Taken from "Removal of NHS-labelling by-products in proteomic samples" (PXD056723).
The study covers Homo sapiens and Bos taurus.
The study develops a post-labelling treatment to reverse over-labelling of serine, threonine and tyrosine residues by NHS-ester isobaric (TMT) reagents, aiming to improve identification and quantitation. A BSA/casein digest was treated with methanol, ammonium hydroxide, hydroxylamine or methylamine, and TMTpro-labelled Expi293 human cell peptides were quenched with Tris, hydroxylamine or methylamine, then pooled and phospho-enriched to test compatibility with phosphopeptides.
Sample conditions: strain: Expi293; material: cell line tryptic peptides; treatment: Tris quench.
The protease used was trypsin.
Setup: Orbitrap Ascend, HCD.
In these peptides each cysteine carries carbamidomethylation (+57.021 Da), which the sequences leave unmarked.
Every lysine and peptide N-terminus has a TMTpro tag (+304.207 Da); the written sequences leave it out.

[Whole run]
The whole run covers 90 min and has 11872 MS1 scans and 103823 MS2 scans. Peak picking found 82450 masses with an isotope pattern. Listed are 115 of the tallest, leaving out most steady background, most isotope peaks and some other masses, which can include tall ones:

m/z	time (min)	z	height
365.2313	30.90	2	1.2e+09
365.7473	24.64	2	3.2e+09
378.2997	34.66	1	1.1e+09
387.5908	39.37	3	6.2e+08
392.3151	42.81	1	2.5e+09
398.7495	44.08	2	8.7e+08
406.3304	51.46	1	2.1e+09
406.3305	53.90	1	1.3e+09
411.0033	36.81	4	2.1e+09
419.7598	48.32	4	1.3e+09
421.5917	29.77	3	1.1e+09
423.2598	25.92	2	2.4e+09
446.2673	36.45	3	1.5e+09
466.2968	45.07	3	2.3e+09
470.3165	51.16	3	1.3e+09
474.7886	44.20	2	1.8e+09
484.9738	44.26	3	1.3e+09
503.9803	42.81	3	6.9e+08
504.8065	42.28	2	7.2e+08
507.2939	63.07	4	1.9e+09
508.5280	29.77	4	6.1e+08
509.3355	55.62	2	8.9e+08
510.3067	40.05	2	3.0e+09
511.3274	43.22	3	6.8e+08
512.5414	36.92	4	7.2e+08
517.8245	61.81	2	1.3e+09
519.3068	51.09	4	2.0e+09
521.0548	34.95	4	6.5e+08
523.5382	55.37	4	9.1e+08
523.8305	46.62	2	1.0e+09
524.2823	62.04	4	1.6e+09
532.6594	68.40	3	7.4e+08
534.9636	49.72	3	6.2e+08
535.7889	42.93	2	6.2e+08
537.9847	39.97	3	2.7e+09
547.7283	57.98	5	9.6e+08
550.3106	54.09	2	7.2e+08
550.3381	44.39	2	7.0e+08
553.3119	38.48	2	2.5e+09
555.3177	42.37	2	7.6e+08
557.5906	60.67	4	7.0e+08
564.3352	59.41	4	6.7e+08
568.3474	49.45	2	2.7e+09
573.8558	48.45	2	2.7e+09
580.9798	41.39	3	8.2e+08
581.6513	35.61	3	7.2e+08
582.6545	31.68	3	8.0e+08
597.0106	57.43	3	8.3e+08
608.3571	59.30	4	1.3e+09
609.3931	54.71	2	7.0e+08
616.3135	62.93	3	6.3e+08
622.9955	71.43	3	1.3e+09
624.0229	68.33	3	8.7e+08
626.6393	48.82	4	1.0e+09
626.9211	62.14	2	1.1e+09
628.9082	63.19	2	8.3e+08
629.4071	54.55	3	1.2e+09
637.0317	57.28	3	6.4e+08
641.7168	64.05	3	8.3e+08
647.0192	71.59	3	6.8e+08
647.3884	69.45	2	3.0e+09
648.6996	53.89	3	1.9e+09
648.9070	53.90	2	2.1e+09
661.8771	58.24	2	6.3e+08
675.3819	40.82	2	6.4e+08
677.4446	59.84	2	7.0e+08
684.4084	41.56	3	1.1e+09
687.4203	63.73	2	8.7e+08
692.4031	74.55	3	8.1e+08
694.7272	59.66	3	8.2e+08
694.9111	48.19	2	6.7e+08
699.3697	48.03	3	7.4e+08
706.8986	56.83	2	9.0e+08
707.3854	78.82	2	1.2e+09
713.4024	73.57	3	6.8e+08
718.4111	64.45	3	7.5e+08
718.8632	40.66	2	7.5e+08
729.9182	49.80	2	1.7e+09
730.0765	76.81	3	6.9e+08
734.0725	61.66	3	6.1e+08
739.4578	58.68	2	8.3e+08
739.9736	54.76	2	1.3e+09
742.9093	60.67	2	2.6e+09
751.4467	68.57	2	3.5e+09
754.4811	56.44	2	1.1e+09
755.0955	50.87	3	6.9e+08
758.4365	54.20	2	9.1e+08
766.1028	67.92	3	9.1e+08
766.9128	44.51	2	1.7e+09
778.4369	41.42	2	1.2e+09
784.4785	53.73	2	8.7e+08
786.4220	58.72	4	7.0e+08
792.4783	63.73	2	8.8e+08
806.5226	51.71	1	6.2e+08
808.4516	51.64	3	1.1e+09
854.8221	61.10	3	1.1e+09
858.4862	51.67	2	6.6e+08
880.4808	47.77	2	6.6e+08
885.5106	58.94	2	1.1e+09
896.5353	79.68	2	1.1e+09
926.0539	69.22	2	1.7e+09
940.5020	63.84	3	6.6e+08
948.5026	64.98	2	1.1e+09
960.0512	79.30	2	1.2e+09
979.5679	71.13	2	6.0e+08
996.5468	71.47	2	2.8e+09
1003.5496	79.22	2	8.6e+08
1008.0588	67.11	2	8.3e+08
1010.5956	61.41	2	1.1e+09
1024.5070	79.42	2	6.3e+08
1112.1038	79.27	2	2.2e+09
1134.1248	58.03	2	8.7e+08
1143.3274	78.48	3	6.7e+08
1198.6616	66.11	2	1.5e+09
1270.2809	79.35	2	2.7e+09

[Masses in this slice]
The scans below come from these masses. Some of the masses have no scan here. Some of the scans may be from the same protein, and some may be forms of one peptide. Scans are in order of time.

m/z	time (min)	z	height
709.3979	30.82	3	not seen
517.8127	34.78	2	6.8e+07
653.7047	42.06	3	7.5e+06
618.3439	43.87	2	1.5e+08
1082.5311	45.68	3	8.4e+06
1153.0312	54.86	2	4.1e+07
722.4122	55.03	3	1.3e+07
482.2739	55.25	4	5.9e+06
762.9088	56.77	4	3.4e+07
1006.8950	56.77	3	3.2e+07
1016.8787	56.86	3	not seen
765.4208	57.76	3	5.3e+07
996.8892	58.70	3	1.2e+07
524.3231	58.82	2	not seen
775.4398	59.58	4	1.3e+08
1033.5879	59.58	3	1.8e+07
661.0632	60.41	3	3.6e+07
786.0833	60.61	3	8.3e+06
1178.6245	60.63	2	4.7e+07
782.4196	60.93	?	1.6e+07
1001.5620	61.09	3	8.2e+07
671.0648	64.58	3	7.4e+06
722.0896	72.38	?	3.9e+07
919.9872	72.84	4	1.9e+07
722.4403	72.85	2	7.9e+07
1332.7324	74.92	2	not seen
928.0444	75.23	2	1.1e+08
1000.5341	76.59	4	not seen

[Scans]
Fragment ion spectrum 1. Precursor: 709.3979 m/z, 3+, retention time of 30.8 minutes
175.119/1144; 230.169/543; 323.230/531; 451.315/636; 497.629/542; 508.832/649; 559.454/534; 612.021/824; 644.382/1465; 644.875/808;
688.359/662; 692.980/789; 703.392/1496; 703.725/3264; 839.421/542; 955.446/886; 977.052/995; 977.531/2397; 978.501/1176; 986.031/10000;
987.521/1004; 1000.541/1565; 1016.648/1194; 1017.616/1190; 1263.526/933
Peak annotations: 175.119 is y1; 1016.648 is y6; 508.832 is y6^2; 644.382 is y8^2; 839.421 is b5; 977.531 is b6-H2O; 978.501 is b6-NH3; 703.392 is p-H2O^3; 703.725 is p-NH3^3
Possible sequences:
* GAYQDRDKPAQIR: strong
Protein: T-complex protein 1 subunit delta (CCT4, P50991)

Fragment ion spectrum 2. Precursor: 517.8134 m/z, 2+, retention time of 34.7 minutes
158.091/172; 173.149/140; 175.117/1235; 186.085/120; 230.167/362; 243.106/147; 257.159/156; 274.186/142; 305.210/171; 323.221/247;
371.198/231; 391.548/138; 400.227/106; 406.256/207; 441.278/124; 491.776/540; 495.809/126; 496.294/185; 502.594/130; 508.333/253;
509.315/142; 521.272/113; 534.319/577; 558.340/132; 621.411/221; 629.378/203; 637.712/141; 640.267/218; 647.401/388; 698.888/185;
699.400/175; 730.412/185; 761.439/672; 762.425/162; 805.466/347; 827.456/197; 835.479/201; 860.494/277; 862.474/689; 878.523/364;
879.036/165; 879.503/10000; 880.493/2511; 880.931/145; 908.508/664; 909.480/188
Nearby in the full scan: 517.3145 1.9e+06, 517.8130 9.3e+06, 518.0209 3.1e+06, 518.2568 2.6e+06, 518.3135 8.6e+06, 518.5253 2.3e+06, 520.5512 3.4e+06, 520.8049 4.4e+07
Peak annotations: 175.117 is y1; 274.186 is y2; 558.340 is y5; 629.378 is y6; 406.256 is b1; 534.319 is b3; 647.401 is b4; 761.439 is b5; 158.091 is y1-NH3; 257.159 is y2-NH3; 371.198 is y3-NH3; 305.210 is whole tag
Possible sequences:
* TAGINVR: very strong
Protein: T-complex protein 1 subunit delta (CCT4, P50991)

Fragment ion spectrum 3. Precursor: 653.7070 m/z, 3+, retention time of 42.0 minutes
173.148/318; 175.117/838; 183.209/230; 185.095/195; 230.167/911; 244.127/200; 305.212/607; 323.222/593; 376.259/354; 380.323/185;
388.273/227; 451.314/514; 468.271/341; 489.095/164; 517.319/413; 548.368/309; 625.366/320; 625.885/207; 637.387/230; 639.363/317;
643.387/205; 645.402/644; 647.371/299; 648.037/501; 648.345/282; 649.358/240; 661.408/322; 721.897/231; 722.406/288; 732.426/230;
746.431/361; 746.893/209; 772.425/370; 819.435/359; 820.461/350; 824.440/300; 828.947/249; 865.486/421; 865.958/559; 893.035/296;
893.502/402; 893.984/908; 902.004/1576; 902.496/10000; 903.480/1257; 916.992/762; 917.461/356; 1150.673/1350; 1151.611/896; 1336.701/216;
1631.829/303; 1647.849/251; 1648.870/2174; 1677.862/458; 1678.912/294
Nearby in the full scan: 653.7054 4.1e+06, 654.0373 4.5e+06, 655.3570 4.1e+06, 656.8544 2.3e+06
Peak annotations: 175.117 is y1; 517.319 is y4; 625.366 is y8^2; 746.431 is y10^2; 468.271 is b1; 824.440 is b4; 721.897 is b7^2; 772.425 is b8^2; 820.461 is b9-NH3^2; 648.037 is p-NH3^3; 305.212 is whole tag
Possible sequences:
* YLENGKETLQR: strong
Protein: HLA class I histocompatibility antigen, A alpha chain (HLA-A, P04439) (or a close relative)

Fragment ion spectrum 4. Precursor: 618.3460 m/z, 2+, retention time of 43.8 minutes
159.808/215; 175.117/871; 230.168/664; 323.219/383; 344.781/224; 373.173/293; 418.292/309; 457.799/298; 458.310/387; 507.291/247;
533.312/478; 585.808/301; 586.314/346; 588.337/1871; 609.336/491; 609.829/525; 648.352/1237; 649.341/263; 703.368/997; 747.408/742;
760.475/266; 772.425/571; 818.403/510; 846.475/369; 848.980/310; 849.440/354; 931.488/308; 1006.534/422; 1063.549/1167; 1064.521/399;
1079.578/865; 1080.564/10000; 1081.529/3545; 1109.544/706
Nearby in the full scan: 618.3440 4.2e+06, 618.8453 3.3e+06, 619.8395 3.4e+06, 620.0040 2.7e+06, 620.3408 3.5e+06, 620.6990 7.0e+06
Peak annotations: 175.117 is y1; 588.337 is y5; 703.368 is y6; 818.403 is y7; 418.292 is b1; 533.312 is b2; 648.352 is b3; 747.408 is b4; 846.475 is b5; 373.173 is y3-NH3; 609.336 is p-H2O^2; 609.829 is p-NH3^2
Possible sequences:
* IDDVVNTR: very strong
Protein: T-complex protein 1 subunit delta (CCT4, P50991)

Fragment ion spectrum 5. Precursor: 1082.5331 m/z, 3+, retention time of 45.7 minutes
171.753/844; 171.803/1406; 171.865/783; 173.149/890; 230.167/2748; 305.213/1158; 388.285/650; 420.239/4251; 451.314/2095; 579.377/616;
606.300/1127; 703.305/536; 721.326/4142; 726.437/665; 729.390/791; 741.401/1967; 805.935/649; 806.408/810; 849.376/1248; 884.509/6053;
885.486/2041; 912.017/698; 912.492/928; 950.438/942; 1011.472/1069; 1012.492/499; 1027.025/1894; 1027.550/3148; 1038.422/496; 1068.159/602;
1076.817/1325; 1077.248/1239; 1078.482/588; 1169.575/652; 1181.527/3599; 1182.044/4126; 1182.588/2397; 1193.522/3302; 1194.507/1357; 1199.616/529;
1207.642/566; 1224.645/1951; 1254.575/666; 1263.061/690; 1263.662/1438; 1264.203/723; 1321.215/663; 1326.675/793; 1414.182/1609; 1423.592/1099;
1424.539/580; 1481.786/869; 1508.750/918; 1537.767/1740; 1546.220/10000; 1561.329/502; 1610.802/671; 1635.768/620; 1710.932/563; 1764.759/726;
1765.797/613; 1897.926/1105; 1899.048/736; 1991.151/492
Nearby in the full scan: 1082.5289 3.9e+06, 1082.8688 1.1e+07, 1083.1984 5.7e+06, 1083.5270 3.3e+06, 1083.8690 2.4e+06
Peak annotations: 451.314 is y1; 579.377 is y2; 726.437 is y3; 884.509 is y5; 1224.645 is y9; 1481.786 is y11; 741.401 is y11^2; 1610.802 is y12; 805.935 is y12^2; 912.017 is y14^2; 1027.025 is y16^2; 420.239 is b1; 606.300 is b3; 721.326 is b4; 849.376 is b5; 950.438 is b6; 1078.482 is b7; 1193.522 is b8; 1423.592 is b10; 1635.768 is b12; 1011.472 is b15^2; 1181.527 is b19^2; 1207.642 is y9-NH3; 703.305 is b4-H2O; 305.213 is whole tag
Possible sequences:
* DGEDQTQDTELVETRPAGDGTFQK: very strong
Protein: HLA class I histocompatibility antigen, A alpha chain (HLA-A, P04439) (or a close relative)

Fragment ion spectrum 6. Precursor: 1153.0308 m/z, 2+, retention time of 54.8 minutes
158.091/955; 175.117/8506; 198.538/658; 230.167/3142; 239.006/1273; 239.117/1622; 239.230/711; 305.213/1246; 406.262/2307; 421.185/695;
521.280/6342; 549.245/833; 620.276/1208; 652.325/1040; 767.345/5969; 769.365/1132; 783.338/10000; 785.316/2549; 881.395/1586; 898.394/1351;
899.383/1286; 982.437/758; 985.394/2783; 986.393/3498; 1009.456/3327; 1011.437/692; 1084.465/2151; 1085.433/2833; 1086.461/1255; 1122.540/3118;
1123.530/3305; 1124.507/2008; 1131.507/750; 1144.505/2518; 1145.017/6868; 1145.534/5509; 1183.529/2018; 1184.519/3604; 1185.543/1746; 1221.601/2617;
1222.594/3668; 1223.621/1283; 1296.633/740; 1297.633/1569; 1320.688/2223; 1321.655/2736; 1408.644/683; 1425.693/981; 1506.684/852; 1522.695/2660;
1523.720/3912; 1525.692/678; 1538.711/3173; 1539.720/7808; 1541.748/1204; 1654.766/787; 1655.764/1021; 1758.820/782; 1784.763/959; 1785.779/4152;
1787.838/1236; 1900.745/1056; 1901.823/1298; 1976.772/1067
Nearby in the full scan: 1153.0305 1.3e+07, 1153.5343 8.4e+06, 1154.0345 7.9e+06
Peak annotations: 175.117 is y1; 421.185 is y3; 549.245 is y4; 620.276 is y5; 783.338 is y6; 985.394 is y8; 1084.465 is y9; 1183.529 is y10; 1296.633 is y11; 1538.711 is y13; 1784.763 is y15; 406.262 is b1; 521.280 is b2; 652.325 is b3; 767.345 is b4; 881.395 is b5; 1009.456 is b6; 1122.540 is b7; 1221.601 is b8; 1320.688 is b9; 158.091 is y1-NH3; 1144.505 is p-NH3^2; 305.213 is whole tag; 1222.594 is b8 iso1
Possible sequences:
* TDMDNQIVVSDYAQMDR: very strong
Protein: T-complex protein 1 subunit delta (CCT4, P50991)

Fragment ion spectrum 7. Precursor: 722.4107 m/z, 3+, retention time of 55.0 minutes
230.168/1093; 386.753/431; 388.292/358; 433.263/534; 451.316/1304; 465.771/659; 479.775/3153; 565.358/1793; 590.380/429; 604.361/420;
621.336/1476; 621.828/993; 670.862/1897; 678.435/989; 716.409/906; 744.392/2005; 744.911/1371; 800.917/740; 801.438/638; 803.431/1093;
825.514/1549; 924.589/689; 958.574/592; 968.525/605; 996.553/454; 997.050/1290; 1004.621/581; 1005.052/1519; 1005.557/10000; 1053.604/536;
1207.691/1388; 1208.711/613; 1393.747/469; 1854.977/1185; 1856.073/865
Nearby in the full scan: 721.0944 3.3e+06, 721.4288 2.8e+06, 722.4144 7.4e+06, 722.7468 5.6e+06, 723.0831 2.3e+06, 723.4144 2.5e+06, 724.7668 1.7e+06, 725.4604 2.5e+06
Peak annotations: 451.316 is y1; 678.435 is y3; 825.514 is y4; 924.589 is y5; 621.336 is b7^2; 670.862 is b8^2; 744.392 is b9^2; 716.409 is p-H2O^3
Possible sequences:
* DLNQRFYVFVQK: moderate
Protein: Cytochrome P450 1A (CYP1A1, F1MM10, Bos taurus), if the peptide is right

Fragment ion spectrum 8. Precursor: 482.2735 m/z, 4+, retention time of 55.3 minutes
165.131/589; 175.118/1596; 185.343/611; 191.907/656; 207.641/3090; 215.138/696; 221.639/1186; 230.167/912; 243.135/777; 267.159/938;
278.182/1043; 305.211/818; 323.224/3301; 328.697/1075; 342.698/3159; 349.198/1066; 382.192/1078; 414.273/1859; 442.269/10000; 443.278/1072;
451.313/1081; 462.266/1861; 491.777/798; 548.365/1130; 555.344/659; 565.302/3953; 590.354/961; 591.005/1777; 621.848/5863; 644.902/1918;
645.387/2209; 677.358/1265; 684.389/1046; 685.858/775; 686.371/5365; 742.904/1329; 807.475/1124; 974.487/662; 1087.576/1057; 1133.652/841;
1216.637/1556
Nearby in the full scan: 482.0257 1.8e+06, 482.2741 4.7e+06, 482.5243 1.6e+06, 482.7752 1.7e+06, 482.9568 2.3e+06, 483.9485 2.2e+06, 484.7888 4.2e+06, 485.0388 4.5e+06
Peak annotations: 451.313 is y1; 621.848 is y8^2; 686.371 is y9^2; 742.904 is y10^2; 442.269 is b1; 221.639 is b1^2; 555.344 is b2; 278.182 is b2^2; 684.389 is b3; 342.698 is b3^2; 677.358 is y9-H2O^2; 414.273 is a1; 305.211 is whole tag
Possible sequences:
* HLEDTAYLVEK: moderate
Protein: Clusterin-like protein 1 (CLUL1, Q15846), if the peptide is right

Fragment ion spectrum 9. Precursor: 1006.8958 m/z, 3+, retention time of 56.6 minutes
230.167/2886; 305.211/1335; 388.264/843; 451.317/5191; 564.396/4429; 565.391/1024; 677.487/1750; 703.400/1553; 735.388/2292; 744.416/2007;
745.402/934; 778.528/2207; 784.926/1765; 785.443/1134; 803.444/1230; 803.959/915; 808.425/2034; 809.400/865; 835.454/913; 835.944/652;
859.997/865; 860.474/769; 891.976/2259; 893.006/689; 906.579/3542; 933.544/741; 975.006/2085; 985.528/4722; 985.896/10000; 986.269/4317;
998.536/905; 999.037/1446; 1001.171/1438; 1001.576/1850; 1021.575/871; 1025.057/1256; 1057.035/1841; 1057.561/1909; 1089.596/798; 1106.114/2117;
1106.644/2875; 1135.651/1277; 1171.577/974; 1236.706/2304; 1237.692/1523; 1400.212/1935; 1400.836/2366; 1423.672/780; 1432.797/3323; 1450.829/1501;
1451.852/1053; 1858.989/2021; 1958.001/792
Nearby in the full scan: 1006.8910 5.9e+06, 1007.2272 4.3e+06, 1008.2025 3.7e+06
Peak annotations: 451.317 is y1; 564.396 is y2; 677.487 is y3; 778.528 is y4; 906.579 is y6; 1135.651 is y8; 1236.706 is y9; 1450.829 is y11; 1106.114 is y16^2; 808.425 is b4; 735.388 is b8^2; 784.926 is b9^2; 835.454 is b10^2; 891.976 is b11^2; 1057.035 is b14^2; 1171.577 is b17^2; 1432.797 is y11-H2O; 744.416 is b4-CH4SO; 305.211 is whole tag
Possible sequences:
* M(+15.99)IQDGKGDVTITNDGATILK: very strong
Protein: T-complex protein 1 subunit delta (CCT4, P50991)

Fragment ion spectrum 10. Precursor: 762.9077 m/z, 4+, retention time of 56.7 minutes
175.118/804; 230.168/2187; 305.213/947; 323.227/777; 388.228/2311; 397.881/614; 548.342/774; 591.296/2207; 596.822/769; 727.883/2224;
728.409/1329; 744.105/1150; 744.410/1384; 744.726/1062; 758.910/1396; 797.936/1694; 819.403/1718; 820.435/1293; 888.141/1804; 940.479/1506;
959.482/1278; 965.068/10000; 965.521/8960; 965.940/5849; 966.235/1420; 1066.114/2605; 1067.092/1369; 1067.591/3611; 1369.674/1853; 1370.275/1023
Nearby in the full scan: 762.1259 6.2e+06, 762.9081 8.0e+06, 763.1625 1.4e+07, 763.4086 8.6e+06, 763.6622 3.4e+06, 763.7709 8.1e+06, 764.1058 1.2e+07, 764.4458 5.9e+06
Peak annotations: 175.118 is y1; 388.228 is y3; 596.822 is y8^2; 727.883 is y10^2; 591.296 is b3; 819.403 is b5; 797.936 is b9^2; 305.213 is whole tag
Possible sequences:
* NGDLDEVKDYVAKGEDVNR: strong
Protein: Myotrophin (MTPN, P58546)

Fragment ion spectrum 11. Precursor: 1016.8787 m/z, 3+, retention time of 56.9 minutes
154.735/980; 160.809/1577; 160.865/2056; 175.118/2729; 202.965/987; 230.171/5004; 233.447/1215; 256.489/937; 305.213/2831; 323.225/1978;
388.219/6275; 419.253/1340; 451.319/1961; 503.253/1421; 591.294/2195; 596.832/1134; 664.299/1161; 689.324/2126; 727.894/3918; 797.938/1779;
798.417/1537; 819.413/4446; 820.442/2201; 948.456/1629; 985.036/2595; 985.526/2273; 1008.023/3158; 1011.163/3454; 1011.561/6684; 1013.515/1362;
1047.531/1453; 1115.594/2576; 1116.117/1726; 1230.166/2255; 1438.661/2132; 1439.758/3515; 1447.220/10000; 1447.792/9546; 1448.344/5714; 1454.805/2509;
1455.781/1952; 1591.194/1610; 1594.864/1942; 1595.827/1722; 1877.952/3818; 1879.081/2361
Same neutral mass as scan 10, at another charge and at about the same time. The peaks in common include that scan's b3, b5, b9^2, y1, y8^2 and y10^2.
Peak annotations: 175.118 is y1; 503.253 is y4; 689.324 is y6; 596.832 is y8^2; 1454.805 is y10; 727.894 is y10^2; 419.253 is b1; 591.294 is b3; 819.413 is b5; 948.456 is b6; 1047.531 is b7; 1594.864 is b9; 797.938 is b9^2; 305.213 is whole tag
Possible sequences:
* NGDLDEVKDYVAKGEDVNR: very strong
Protein: Myotrophin (MTPN, P58546)

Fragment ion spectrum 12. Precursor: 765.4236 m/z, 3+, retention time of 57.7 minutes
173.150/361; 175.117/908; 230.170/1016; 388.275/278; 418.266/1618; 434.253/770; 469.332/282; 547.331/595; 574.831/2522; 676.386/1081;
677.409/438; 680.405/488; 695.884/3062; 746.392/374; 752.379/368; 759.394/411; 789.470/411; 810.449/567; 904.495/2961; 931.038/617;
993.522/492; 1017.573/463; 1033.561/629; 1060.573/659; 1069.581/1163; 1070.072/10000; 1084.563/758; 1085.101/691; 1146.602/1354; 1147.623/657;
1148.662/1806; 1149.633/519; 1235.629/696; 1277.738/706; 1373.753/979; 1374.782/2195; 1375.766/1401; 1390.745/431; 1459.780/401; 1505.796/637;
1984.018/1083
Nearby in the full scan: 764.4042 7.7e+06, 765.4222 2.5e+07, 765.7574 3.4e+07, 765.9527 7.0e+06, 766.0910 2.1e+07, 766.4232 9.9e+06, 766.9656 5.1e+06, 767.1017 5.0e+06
Peak annotations: 175.117 is y1; 418.266 is y4^2; 1148.662 is y7; 574.831 is y7^2; 695.884 is y9^2; 1505.796 is y10; 434.253 is b1; 547.331 is b2; 676.386 is b3; 789.470 is b4; 904.495 is b5; 1017.573 is b6; 1146.602 is b7; 1060.573 is b13^2; 1373.753 is y9-NH3
Possible sequences:
* EIEIDIEPTDKVER: very strong
Protein: Ubiquitin-like protein NEDD8 (NEDD8, Q15843)

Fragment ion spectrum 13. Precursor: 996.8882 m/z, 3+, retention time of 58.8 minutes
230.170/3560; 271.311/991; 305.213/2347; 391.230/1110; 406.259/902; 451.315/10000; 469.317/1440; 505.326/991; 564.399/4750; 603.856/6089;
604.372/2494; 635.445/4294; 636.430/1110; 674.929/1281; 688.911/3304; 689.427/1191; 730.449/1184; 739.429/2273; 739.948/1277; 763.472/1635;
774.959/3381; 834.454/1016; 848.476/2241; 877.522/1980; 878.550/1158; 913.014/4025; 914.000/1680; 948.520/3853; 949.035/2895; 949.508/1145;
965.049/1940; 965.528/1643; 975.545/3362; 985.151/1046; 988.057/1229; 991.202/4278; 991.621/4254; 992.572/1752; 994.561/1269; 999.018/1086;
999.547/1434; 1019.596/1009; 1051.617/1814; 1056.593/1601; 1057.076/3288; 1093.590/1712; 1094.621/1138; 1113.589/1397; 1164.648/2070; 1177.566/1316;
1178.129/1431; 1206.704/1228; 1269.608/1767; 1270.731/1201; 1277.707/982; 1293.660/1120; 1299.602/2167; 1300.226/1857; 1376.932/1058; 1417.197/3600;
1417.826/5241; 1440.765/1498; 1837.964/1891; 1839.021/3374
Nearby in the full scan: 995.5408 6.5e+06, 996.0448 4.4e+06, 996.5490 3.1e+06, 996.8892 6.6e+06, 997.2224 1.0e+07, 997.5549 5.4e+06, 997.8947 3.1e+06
Peak annotations: 451.315 is y1; 564.399 is y2; 635.445 is y3; 992.572 is y6; 1164.648 is y8; 1440.765 is y10; 406.259 is b1; 505.326 is b2; 469.317 is b3^2; 688.911 is b8^2; 774.959 is b10^2; 913.014 is b12^2; 948.520 is b13^2; 1113.589 is b16^2; 975.545 is y6-NH3; 305.213 is whole tag
Possible sequences:
* TVKGPDGLTAFEATDNQAIK: very strong
Protein: Myotrophin (MTPN, P58546)

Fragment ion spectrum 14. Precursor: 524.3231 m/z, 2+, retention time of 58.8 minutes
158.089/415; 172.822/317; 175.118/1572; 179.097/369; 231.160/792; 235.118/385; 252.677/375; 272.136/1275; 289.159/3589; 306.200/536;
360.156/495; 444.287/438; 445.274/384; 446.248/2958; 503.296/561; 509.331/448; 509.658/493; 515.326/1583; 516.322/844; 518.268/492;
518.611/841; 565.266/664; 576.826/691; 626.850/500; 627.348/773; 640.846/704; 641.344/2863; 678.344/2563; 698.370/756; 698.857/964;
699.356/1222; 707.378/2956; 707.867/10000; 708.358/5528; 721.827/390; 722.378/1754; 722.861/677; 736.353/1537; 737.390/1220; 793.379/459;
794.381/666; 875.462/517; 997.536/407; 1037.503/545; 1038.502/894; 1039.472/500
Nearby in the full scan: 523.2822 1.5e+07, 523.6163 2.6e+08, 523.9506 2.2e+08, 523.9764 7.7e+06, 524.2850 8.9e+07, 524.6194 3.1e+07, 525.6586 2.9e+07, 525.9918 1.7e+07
Peak annotations: no ion series assigned
Possible sequences: no reliable match

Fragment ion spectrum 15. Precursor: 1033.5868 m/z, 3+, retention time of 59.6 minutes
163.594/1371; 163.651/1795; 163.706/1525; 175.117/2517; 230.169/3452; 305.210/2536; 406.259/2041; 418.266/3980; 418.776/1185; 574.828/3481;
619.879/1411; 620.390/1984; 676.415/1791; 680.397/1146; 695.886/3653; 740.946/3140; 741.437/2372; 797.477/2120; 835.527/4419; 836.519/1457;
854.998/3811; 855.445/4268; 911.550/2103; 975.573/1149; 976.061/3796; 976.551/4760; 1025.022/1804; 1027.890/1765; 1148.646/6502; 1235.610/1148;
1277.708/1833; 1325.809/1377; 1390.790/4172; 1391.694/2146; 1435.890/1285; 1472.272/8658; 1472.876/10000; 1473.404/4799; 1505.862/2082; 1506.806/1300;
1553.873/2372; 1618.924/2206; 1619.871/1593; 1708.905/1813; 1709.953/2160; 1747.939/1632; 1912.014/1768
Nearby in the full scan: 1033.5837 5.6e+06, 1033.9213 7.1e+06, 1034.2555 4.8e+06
Relative to scan 12, this peptide measures about 804.49 Da heavier. The peaks in common include that scan's y1, y4^2, y7, y7^2 and y9^2.
Peak annotations: 175.117 is y1; 835.527 is y4; 418.266 is y4^2; 1148.646 is y7; 574.828 is y7^2; 1277.708 is y8; 1390.790 is y9; 695.886 is y9^2; 1618.924 is y11; 1747.939 is y12; 406.259 is b1; 620.390 is b3; 619.879 is b6^2; 676.415 is b7^2; 740.946 is b8^2; 797.477 is b9^2; 854.998 is b10^2; 911.550 is b11^2; 976.061 is b12^2; 305.210 is whole tag
Possible sequences:
* TLTGKEIEIDIEPTDKVER: very strong
Protein: Ubiquitin-like protein NEDD8 (NEDD8, Q15843)

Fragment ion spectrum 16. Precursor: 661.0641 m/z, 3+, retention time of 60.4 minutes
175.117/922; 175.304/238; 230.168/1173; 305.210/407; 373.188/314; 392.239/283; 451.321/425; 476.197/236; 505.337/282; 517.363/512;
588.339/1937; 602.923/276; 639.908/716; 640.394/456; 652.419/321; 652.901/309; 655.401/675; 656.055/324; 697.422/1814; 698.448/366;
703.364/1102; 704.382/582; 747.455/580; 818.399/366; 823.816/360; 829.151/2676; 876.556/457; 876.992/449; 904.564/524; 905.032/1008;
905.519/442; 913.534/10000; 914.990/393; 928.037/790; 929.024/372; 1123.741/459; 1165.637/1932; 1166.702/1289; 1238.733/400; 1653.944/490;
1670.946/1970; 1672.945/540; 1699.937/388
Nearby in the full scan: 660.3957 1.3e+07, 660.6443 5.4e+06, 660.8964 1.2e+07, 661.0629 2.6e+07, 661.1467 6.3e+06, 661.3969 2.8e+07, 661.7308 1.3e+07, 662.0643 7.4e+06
Compared with scan 4, the neutral mass is about 745.49 Da heavier. The peaks in common include that scan's y1, y5, y6 and y7.
Peak annotations: 175.117 is y1; 588.339 is y5; 703.364 is y6; 818.399 is y7; 392.239 is b1; 639.908 is b6^2; 697.422 is b7^2; 305.210 is whole tag
Possible sequences:
* SILKIDDVVNTR: very strong
Protein: T-complex protein 1 subunit delta (CCT4, P50991)

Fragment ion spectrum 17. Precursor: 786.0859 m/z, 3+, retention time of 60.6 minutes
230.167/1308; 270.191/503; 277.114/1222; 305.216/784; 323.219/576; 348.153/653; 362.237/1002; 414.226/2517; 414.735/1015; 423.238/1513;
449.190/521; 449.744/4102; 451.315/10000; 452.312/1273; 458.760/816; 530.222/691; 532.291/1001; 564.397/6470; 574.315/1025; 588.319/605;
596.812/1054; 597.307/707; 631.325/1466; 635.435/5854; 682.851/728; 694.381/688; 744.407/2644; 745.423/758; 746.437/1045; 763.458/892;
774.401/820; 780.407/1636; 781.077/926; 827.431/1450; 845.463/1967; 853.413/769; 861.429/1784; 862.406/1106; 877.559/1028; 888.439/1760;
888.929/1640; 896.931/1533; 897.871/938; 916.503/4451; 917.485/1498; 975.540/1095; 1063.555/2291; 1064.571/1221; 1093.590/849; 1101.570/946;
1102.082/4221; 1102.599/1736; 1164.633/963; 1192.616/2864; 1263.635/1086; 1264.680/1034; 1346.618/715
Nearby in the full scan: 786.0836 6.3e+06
Compared with scan 13, this peptide measures about 632.41 Da lighter. Recurring here: that scan's y1, y2, y3 and y8.
Peak annotations: 451.315 is y1; 564.397 is y2; 635.435 is y3; 877.559 is y5; 1093.590 is y7; 1164.633 is y8; 362.237 is b1; 574.315 is b3; 631.325 is b4; 744.407 is b5; 845.463 is b6; 916.503 is b7; 1063.555 is b8; 1192.616 is b9; 1263.635 is b10; 975.540 is y6-NH3; 780.407 is p-NH3^3; 277.114 is int(FE); 348.153 is int(AFE)
Possible sequences:
* GPDGLTAFEATDNQAIK: very strong
Protein: Myotrophin (MTPN, P58546)

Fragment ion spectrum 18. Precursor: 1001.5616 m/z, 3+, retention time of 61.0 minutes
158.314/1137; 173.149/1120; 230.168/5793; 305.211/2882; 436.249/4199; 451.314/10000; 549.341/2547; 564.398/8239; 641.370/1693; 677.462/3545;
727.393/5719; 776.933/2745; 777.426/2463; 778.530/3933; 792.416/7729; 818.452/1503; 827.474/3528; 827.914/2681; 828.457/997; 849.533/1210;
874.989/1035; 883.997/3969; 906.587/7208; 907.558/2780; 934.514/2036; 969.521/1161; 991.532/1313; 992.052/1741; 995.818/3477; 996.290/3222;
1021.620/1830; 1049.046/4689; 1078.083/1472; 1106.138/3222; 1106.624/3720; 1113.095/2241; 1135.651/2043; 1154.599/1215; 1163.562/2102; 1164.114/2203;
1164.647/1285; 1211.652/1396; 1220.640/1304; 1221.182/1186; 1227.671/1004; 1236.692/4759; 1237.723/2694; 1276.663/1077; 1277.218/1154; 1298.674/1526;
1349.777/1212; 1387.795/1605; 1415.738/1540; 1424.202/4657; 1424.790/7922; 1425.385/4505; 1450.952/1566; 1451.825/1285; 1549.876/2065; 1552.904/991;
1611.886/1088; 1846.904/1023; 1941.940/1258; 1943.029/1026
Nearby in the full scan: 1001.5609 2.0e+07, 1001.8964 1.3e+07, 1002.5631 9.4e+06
Relative to scan 9, the neutral mass is about 16.00 Da lighter. Shared peaks include scan 9's y1, y2, y4, y6, y8, y9 and y16^2. Moved by the same mass, divided by the ion's charge: that scan's b4 to 792.416, b8^2 to 727.393, b9^2 to 776.933, b14^2 to 1049.046.
Peak annotations: 451.314 is y1; 564.398 is y2; 778.530 is y4; 906.587 is y6; 1021.620 is y7; 1135.651 is y8; 1236.692 is y9; 1349.777 is y10; 1549.876 is y12; 1106.138 is y16^2; 1227.671 is y18^2; 436.249 is b1; 549.341 is b2; 792.416 is b4; 641.370 is b6^2; 727.393 is b8^2; 776.933 is b9^2; 883.997 is b11^2; 934.514 is b12^2; 991.532 is b13^2; 1049.046 is b14^2; 1113.095 is b16^2; 1276.663 is b19^2; 818.452 is b10-H2O^2; 874.989 is b11-H2O^2; 1154.599 is b17-H2O^2; 1211.652 is b18-NH3^2; 305.211 is whole tag
Possible sequences:
* MIQDGKGDVTITNDGATILK: very strong
Protein: T-complex protein 1 subunit delta (CCT4, P50991)

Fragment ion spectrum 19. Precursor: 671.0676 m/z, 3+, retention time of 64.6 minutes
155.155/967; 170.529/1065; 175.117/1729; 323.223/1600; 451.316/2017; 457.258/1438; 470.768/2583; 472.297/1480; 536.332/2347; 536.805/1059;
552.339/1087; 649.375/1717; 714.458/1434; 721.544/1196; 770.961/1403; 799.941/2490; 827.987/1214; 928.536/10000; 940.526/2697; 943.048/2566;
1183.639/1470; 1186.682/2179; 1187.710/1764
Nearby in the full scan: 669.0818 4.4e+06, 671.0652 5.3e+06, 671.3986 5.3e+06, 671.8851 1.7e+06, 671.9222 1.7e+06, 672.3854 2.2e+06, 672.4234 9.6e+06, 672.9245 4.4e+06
Peak annotations: 175.117 is y1; 714.458 is y6; 940.526 is y8; 470.768 is y8^2; 323.223 is b3^2; 472.297 is b7^2; 536.332 is b9^2; 649.375 is b11^2
Possible sequences:
* RALIAGGGAPEIELALR: strong
Protein: T-complex protein 1 subunit delta (CCT4, P50991)

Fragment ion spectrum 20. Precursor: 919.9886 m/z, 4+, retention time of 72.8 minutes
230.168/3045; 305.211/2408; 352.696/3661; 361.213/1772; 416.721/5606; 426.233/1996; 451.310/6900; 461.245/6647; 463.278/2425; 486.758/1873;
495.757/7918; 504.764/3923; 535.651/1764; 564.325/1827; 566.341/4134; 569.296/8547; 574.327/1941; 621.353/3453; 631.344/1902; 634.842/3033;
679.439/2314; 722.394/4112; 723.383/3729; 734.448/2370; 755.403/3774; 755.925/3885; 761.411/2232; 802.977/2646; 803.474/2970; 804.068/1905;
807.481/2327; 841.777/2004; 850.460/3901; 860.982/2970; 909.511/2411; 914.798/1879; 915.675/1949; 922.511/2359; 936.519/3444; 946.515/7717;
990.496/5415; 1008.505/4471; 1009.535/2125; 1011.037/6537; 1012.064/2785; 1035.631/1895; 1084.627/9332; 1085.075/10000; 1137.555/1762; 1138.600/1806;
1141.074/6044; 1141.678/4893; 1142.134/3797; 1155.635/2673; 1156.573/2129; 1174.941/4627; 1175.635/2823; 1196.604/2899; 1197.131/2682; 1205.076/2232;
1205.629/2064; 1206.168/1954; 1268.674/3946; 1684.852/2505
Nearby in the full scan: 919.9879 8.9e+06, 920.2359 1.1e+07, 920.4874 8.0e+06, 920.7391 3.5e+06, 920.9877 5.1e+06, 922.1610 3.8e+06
Peak annotations: 451.310 is y1; 566.341 is y2; 807.481 is y4; 936.519 is y5; 734.448 is y7^2; 802.977 is y8^2; 535.651 is y8^3; 946.515 is y11^2; 631.344 is y11^3; 1011.037 is y12^2; 723.383 is y13^3; 463.278 is b2; 564.325 is b3; 621.353 is b4; 722.394 is b5; 850.460 is b6; 1008.505 is b8; 1268.674 is b10; 1196.604 is y15-NH3^2; 990.496 is b8-H2O; 1137.555 is b9-H2O; 305.211 is whole tag; 803.474 is y8^2 iso1
Possible sequences:
* GTTGTQASFLQLFEGDDHKVEQLDK: very strong
Protein: Adenylosuccinate lyase (ADSL, P30566)

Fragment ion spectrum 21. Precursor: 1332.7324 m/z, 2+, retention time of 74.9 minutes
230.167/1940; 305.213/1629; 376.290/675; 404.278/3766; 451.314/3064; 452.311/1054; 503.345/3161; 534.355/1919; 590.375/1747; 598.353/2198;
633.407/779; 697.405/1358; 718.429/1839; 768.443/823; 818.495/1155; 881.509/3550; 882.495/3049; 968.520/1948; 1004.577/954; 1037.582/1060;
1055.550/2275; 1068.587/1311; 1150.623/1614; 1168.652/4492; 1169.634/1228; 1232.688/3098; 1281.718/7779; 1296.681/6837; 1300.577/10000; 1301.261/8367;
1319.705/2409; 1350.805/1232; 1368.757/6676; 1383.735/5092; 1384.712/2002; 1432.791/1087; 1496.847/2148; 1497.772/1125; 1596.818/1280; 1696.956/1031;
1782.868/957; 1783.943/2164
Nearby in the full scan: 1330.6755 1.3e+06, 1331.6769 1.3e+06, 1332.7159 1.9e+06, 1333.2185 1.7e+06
Peak annotations: 451.314 is y1; 598.353 is y2; 697.405 is y3; 768.443 is y4; 882.495 is y5; 1068.587 is y7; 1296.681 is y9; 1383.735 is y10; 1783.943 is y14; 404.278 is b1; 503.345 is b2; 590.375 is b3; 718.429 is b4; 881.509 is b5; 968.520 is b6; 1055.550 is b7; 1168.652 is b8; 1281.718 is b9; 1368.757 is b10; 1596.818 is b12; 534.355 is y2-CH4SO; 818.495 is y5-CH4SO; 1232.688 is y9-CH4SO; 1432.791 is y11-CH4SO; 1150.623 is b8-H2O; 376.290 is a1; 305.213 is whole tag
Possible sequences:
* VVSQYSSLLSPMSVNAVM(+15.99)K: strong
Protein: T-complex protein 1 subunit delta (CCT4, P50991)

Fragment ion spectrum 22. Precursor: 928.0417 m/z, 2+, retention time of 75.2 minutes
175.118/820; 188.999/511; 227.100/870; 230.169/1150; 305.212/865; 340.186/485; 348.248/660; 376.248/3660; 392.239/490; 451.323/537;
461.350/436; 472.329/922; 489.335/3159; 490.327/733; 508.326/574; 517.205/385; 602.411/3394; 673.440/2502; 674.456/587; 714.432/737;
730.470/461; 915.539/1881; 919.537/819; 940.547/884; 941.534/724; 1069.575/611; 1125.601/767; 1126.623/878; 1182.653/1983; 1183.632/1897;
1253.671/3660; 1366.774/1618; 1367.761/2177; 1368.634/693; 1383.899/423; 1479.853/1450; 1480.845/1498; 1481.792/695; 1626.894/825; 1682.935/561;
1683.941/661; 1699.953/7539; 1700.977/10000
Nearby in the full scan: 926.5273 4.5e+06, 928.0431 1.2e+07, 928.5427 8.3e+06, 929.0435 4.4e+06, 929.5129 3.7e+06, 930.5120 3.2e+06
Peak annotations: 175.118 is y1; 472.329 is y4; 940.547 is y8; 1182.653 is y12; 1253.671 is y13; 1366.774 is y14; 1479.853 is y15; 376.248 is b1; 489.335 is b2; 602.411 is b3; 730.470 is b5; 461.350 is a2; 919.537 is p-NH3^2; 340.186 is int(PEI); 305.212 is whole tag; 1480.845 is y15 iso1
Possible sequences:
* ALIAGGGAPEIELALR: very strong
Protein: T-complex protein 1 subunit delta (CCT4, P50991)

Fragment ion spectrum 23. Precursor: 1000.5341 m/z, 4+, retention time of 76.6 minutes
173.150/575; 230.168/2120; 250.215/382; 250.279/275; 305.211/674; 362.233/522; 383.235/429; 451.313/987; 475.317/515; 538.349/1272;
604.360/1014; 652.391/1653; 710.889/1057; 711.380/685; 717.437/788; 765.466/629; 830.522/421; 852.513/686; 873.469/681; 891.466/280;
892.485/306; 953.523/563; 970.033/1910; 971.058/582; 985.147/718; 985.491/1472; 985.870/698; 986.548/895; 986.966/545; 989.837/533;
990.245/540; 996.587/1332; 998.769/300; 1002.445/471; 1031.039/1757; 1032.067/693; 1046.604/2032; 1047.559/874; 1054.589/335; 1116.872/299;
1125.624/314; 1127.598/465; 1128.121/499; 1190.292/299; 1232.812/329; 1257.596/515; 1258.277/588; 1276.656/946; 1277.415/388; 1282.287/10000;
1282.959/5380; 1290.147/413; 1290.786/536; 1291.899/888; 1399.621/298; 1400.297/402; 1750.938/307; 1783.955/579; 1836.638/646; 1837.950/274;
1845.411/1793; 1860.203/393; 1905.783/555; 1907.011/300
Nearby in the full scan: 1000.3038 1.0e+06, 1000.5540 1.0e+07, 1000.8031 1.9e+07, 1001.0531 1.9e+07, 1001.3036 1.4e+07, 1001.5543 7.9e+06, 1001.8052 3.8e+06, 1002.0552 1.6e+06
Peak annotations: 451.313 is y1; 538.349 is y2; 652.391 is y3; 765.466 is y4; 383.235 is y4^2; 852.513 is y5; 1054.589 is y7; 1125.624 is y8; 970.033 is y15^2; 1127.598 is y18^2; 362.233 is b1; 475.317 is b2; 604.360 is b3; 717.437 is b4; 830.522 is b5; 1046.604 is b7; 710.889 is b10^2; 873.469 is b13^2; 1031.039 is b16^2; 305.211 is whole tag
Possible sequences:
* GIEILTDMSRPVELSDRETLLNSATTSLNSK: very strong
Protein: T-complex protein 1 subunit delta (CCT4, P50991)

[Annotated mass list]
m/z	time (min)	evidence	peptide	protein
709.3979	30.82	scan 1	GAYQDRDKPAQIR	CCT4
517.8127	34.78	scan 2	TAGINVR	CCT4
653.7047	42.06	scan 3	YLENGKETLQR	HLA-A (or a close relative)
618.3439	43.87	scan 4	IDDVVNTR	CCT4
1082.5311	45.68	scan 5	DGEDQTQDTELVETRPAGDGTFQK	HLA-A (or a close relative)
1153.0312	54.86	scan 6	TDMDNQIVVSDYAQMDR	CCT4
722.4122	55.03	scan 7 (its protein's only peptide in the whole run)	DLNQRFYVFVQK (uncertain)	CYP1A1, if the peptide is right (rests on one peptide)
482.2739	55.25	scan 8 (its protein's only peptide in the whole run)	HLEDTAYLVEK (uncertain)	CLUL1, if the peptide is right (rests on one peptide)
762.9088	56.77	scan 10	NGDLDEVKDYVAKGEDVNR	MTPN
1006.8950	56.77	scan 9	M(+15.99)IQDGKGDVTITNDGATILK	CCT4
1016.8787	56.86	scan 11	NGDLDEVKDYVAKGEDVNR	MTPN
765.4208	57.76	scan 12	EIEIDIEPTDKVER	NEDD8
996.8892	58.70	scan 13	TVKGPDGLTAFEATDNQAIK	MTPN
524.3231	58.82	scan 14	unknown	-
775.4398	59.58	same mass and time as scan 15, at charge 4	TLTGKEIEIDIEPTDKVER	NEDD8
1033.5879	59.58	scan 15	TLTGKEIEIDIEPTDKVER	NEDD8
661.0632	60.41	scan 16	SILKIDDVVNTR	CCT4
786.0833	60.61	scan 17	GPDGLTAFEATDNQAIK	MTPN
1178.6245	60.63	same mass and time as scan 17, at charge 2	GPDGLTAFEATDNQAIK	MTPN
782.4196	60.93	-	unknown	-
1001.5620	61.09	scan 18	MIQDGKGDVTITNDGATILK	CCT4
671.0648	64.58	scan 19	RALIAGGGAPEIELALR	CCT4
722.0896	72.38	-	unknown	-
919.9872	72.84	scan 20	GTTGTQASFLQLFEGDDHKVEQLDK	ADSL
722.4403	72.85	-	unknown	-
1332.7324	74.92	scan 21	VVSQYSSLLSPMSVNAVM(+15.99)K	CCT4
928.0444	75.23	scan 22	ALIAGGGAPEIELALR	CCT4
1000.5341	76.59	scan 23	GIEILTDMSRPVELSDRETLLNSATTSLNSK	CCT4

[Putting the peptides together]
- Scans 1, 2, 4, 6, 9, 16, 18, 19, 21, 22 and 23: 10 peptides of T-complex protein 1 subunit delta (CCT4, P50991). These scans cover residues 22-34, 60-79, 144-193, 258-274, 419-435, 490-496 and 528-539 of its 539 residues.
- Scans 3 and 5: 2 peptides of HLA class I histocompatibility antigen, A alpha chain (HLA-A, P04439). These scans cover residues 195-205 and 244-267 of its 365 residues. Each could also come from a close relative.
- Scans 10, 11, 13 and 17: 3 peptides of Myotrophin (MTPN, P58546). These scans cover residues 12-30 and 95-114 of its 118 residues.
- Scans 12 and 15: 2 peptides of Ubiquitin-like protein NEDD8 (NEDD8, Q15843). These scans cover residues 7-25 of its 81 residues.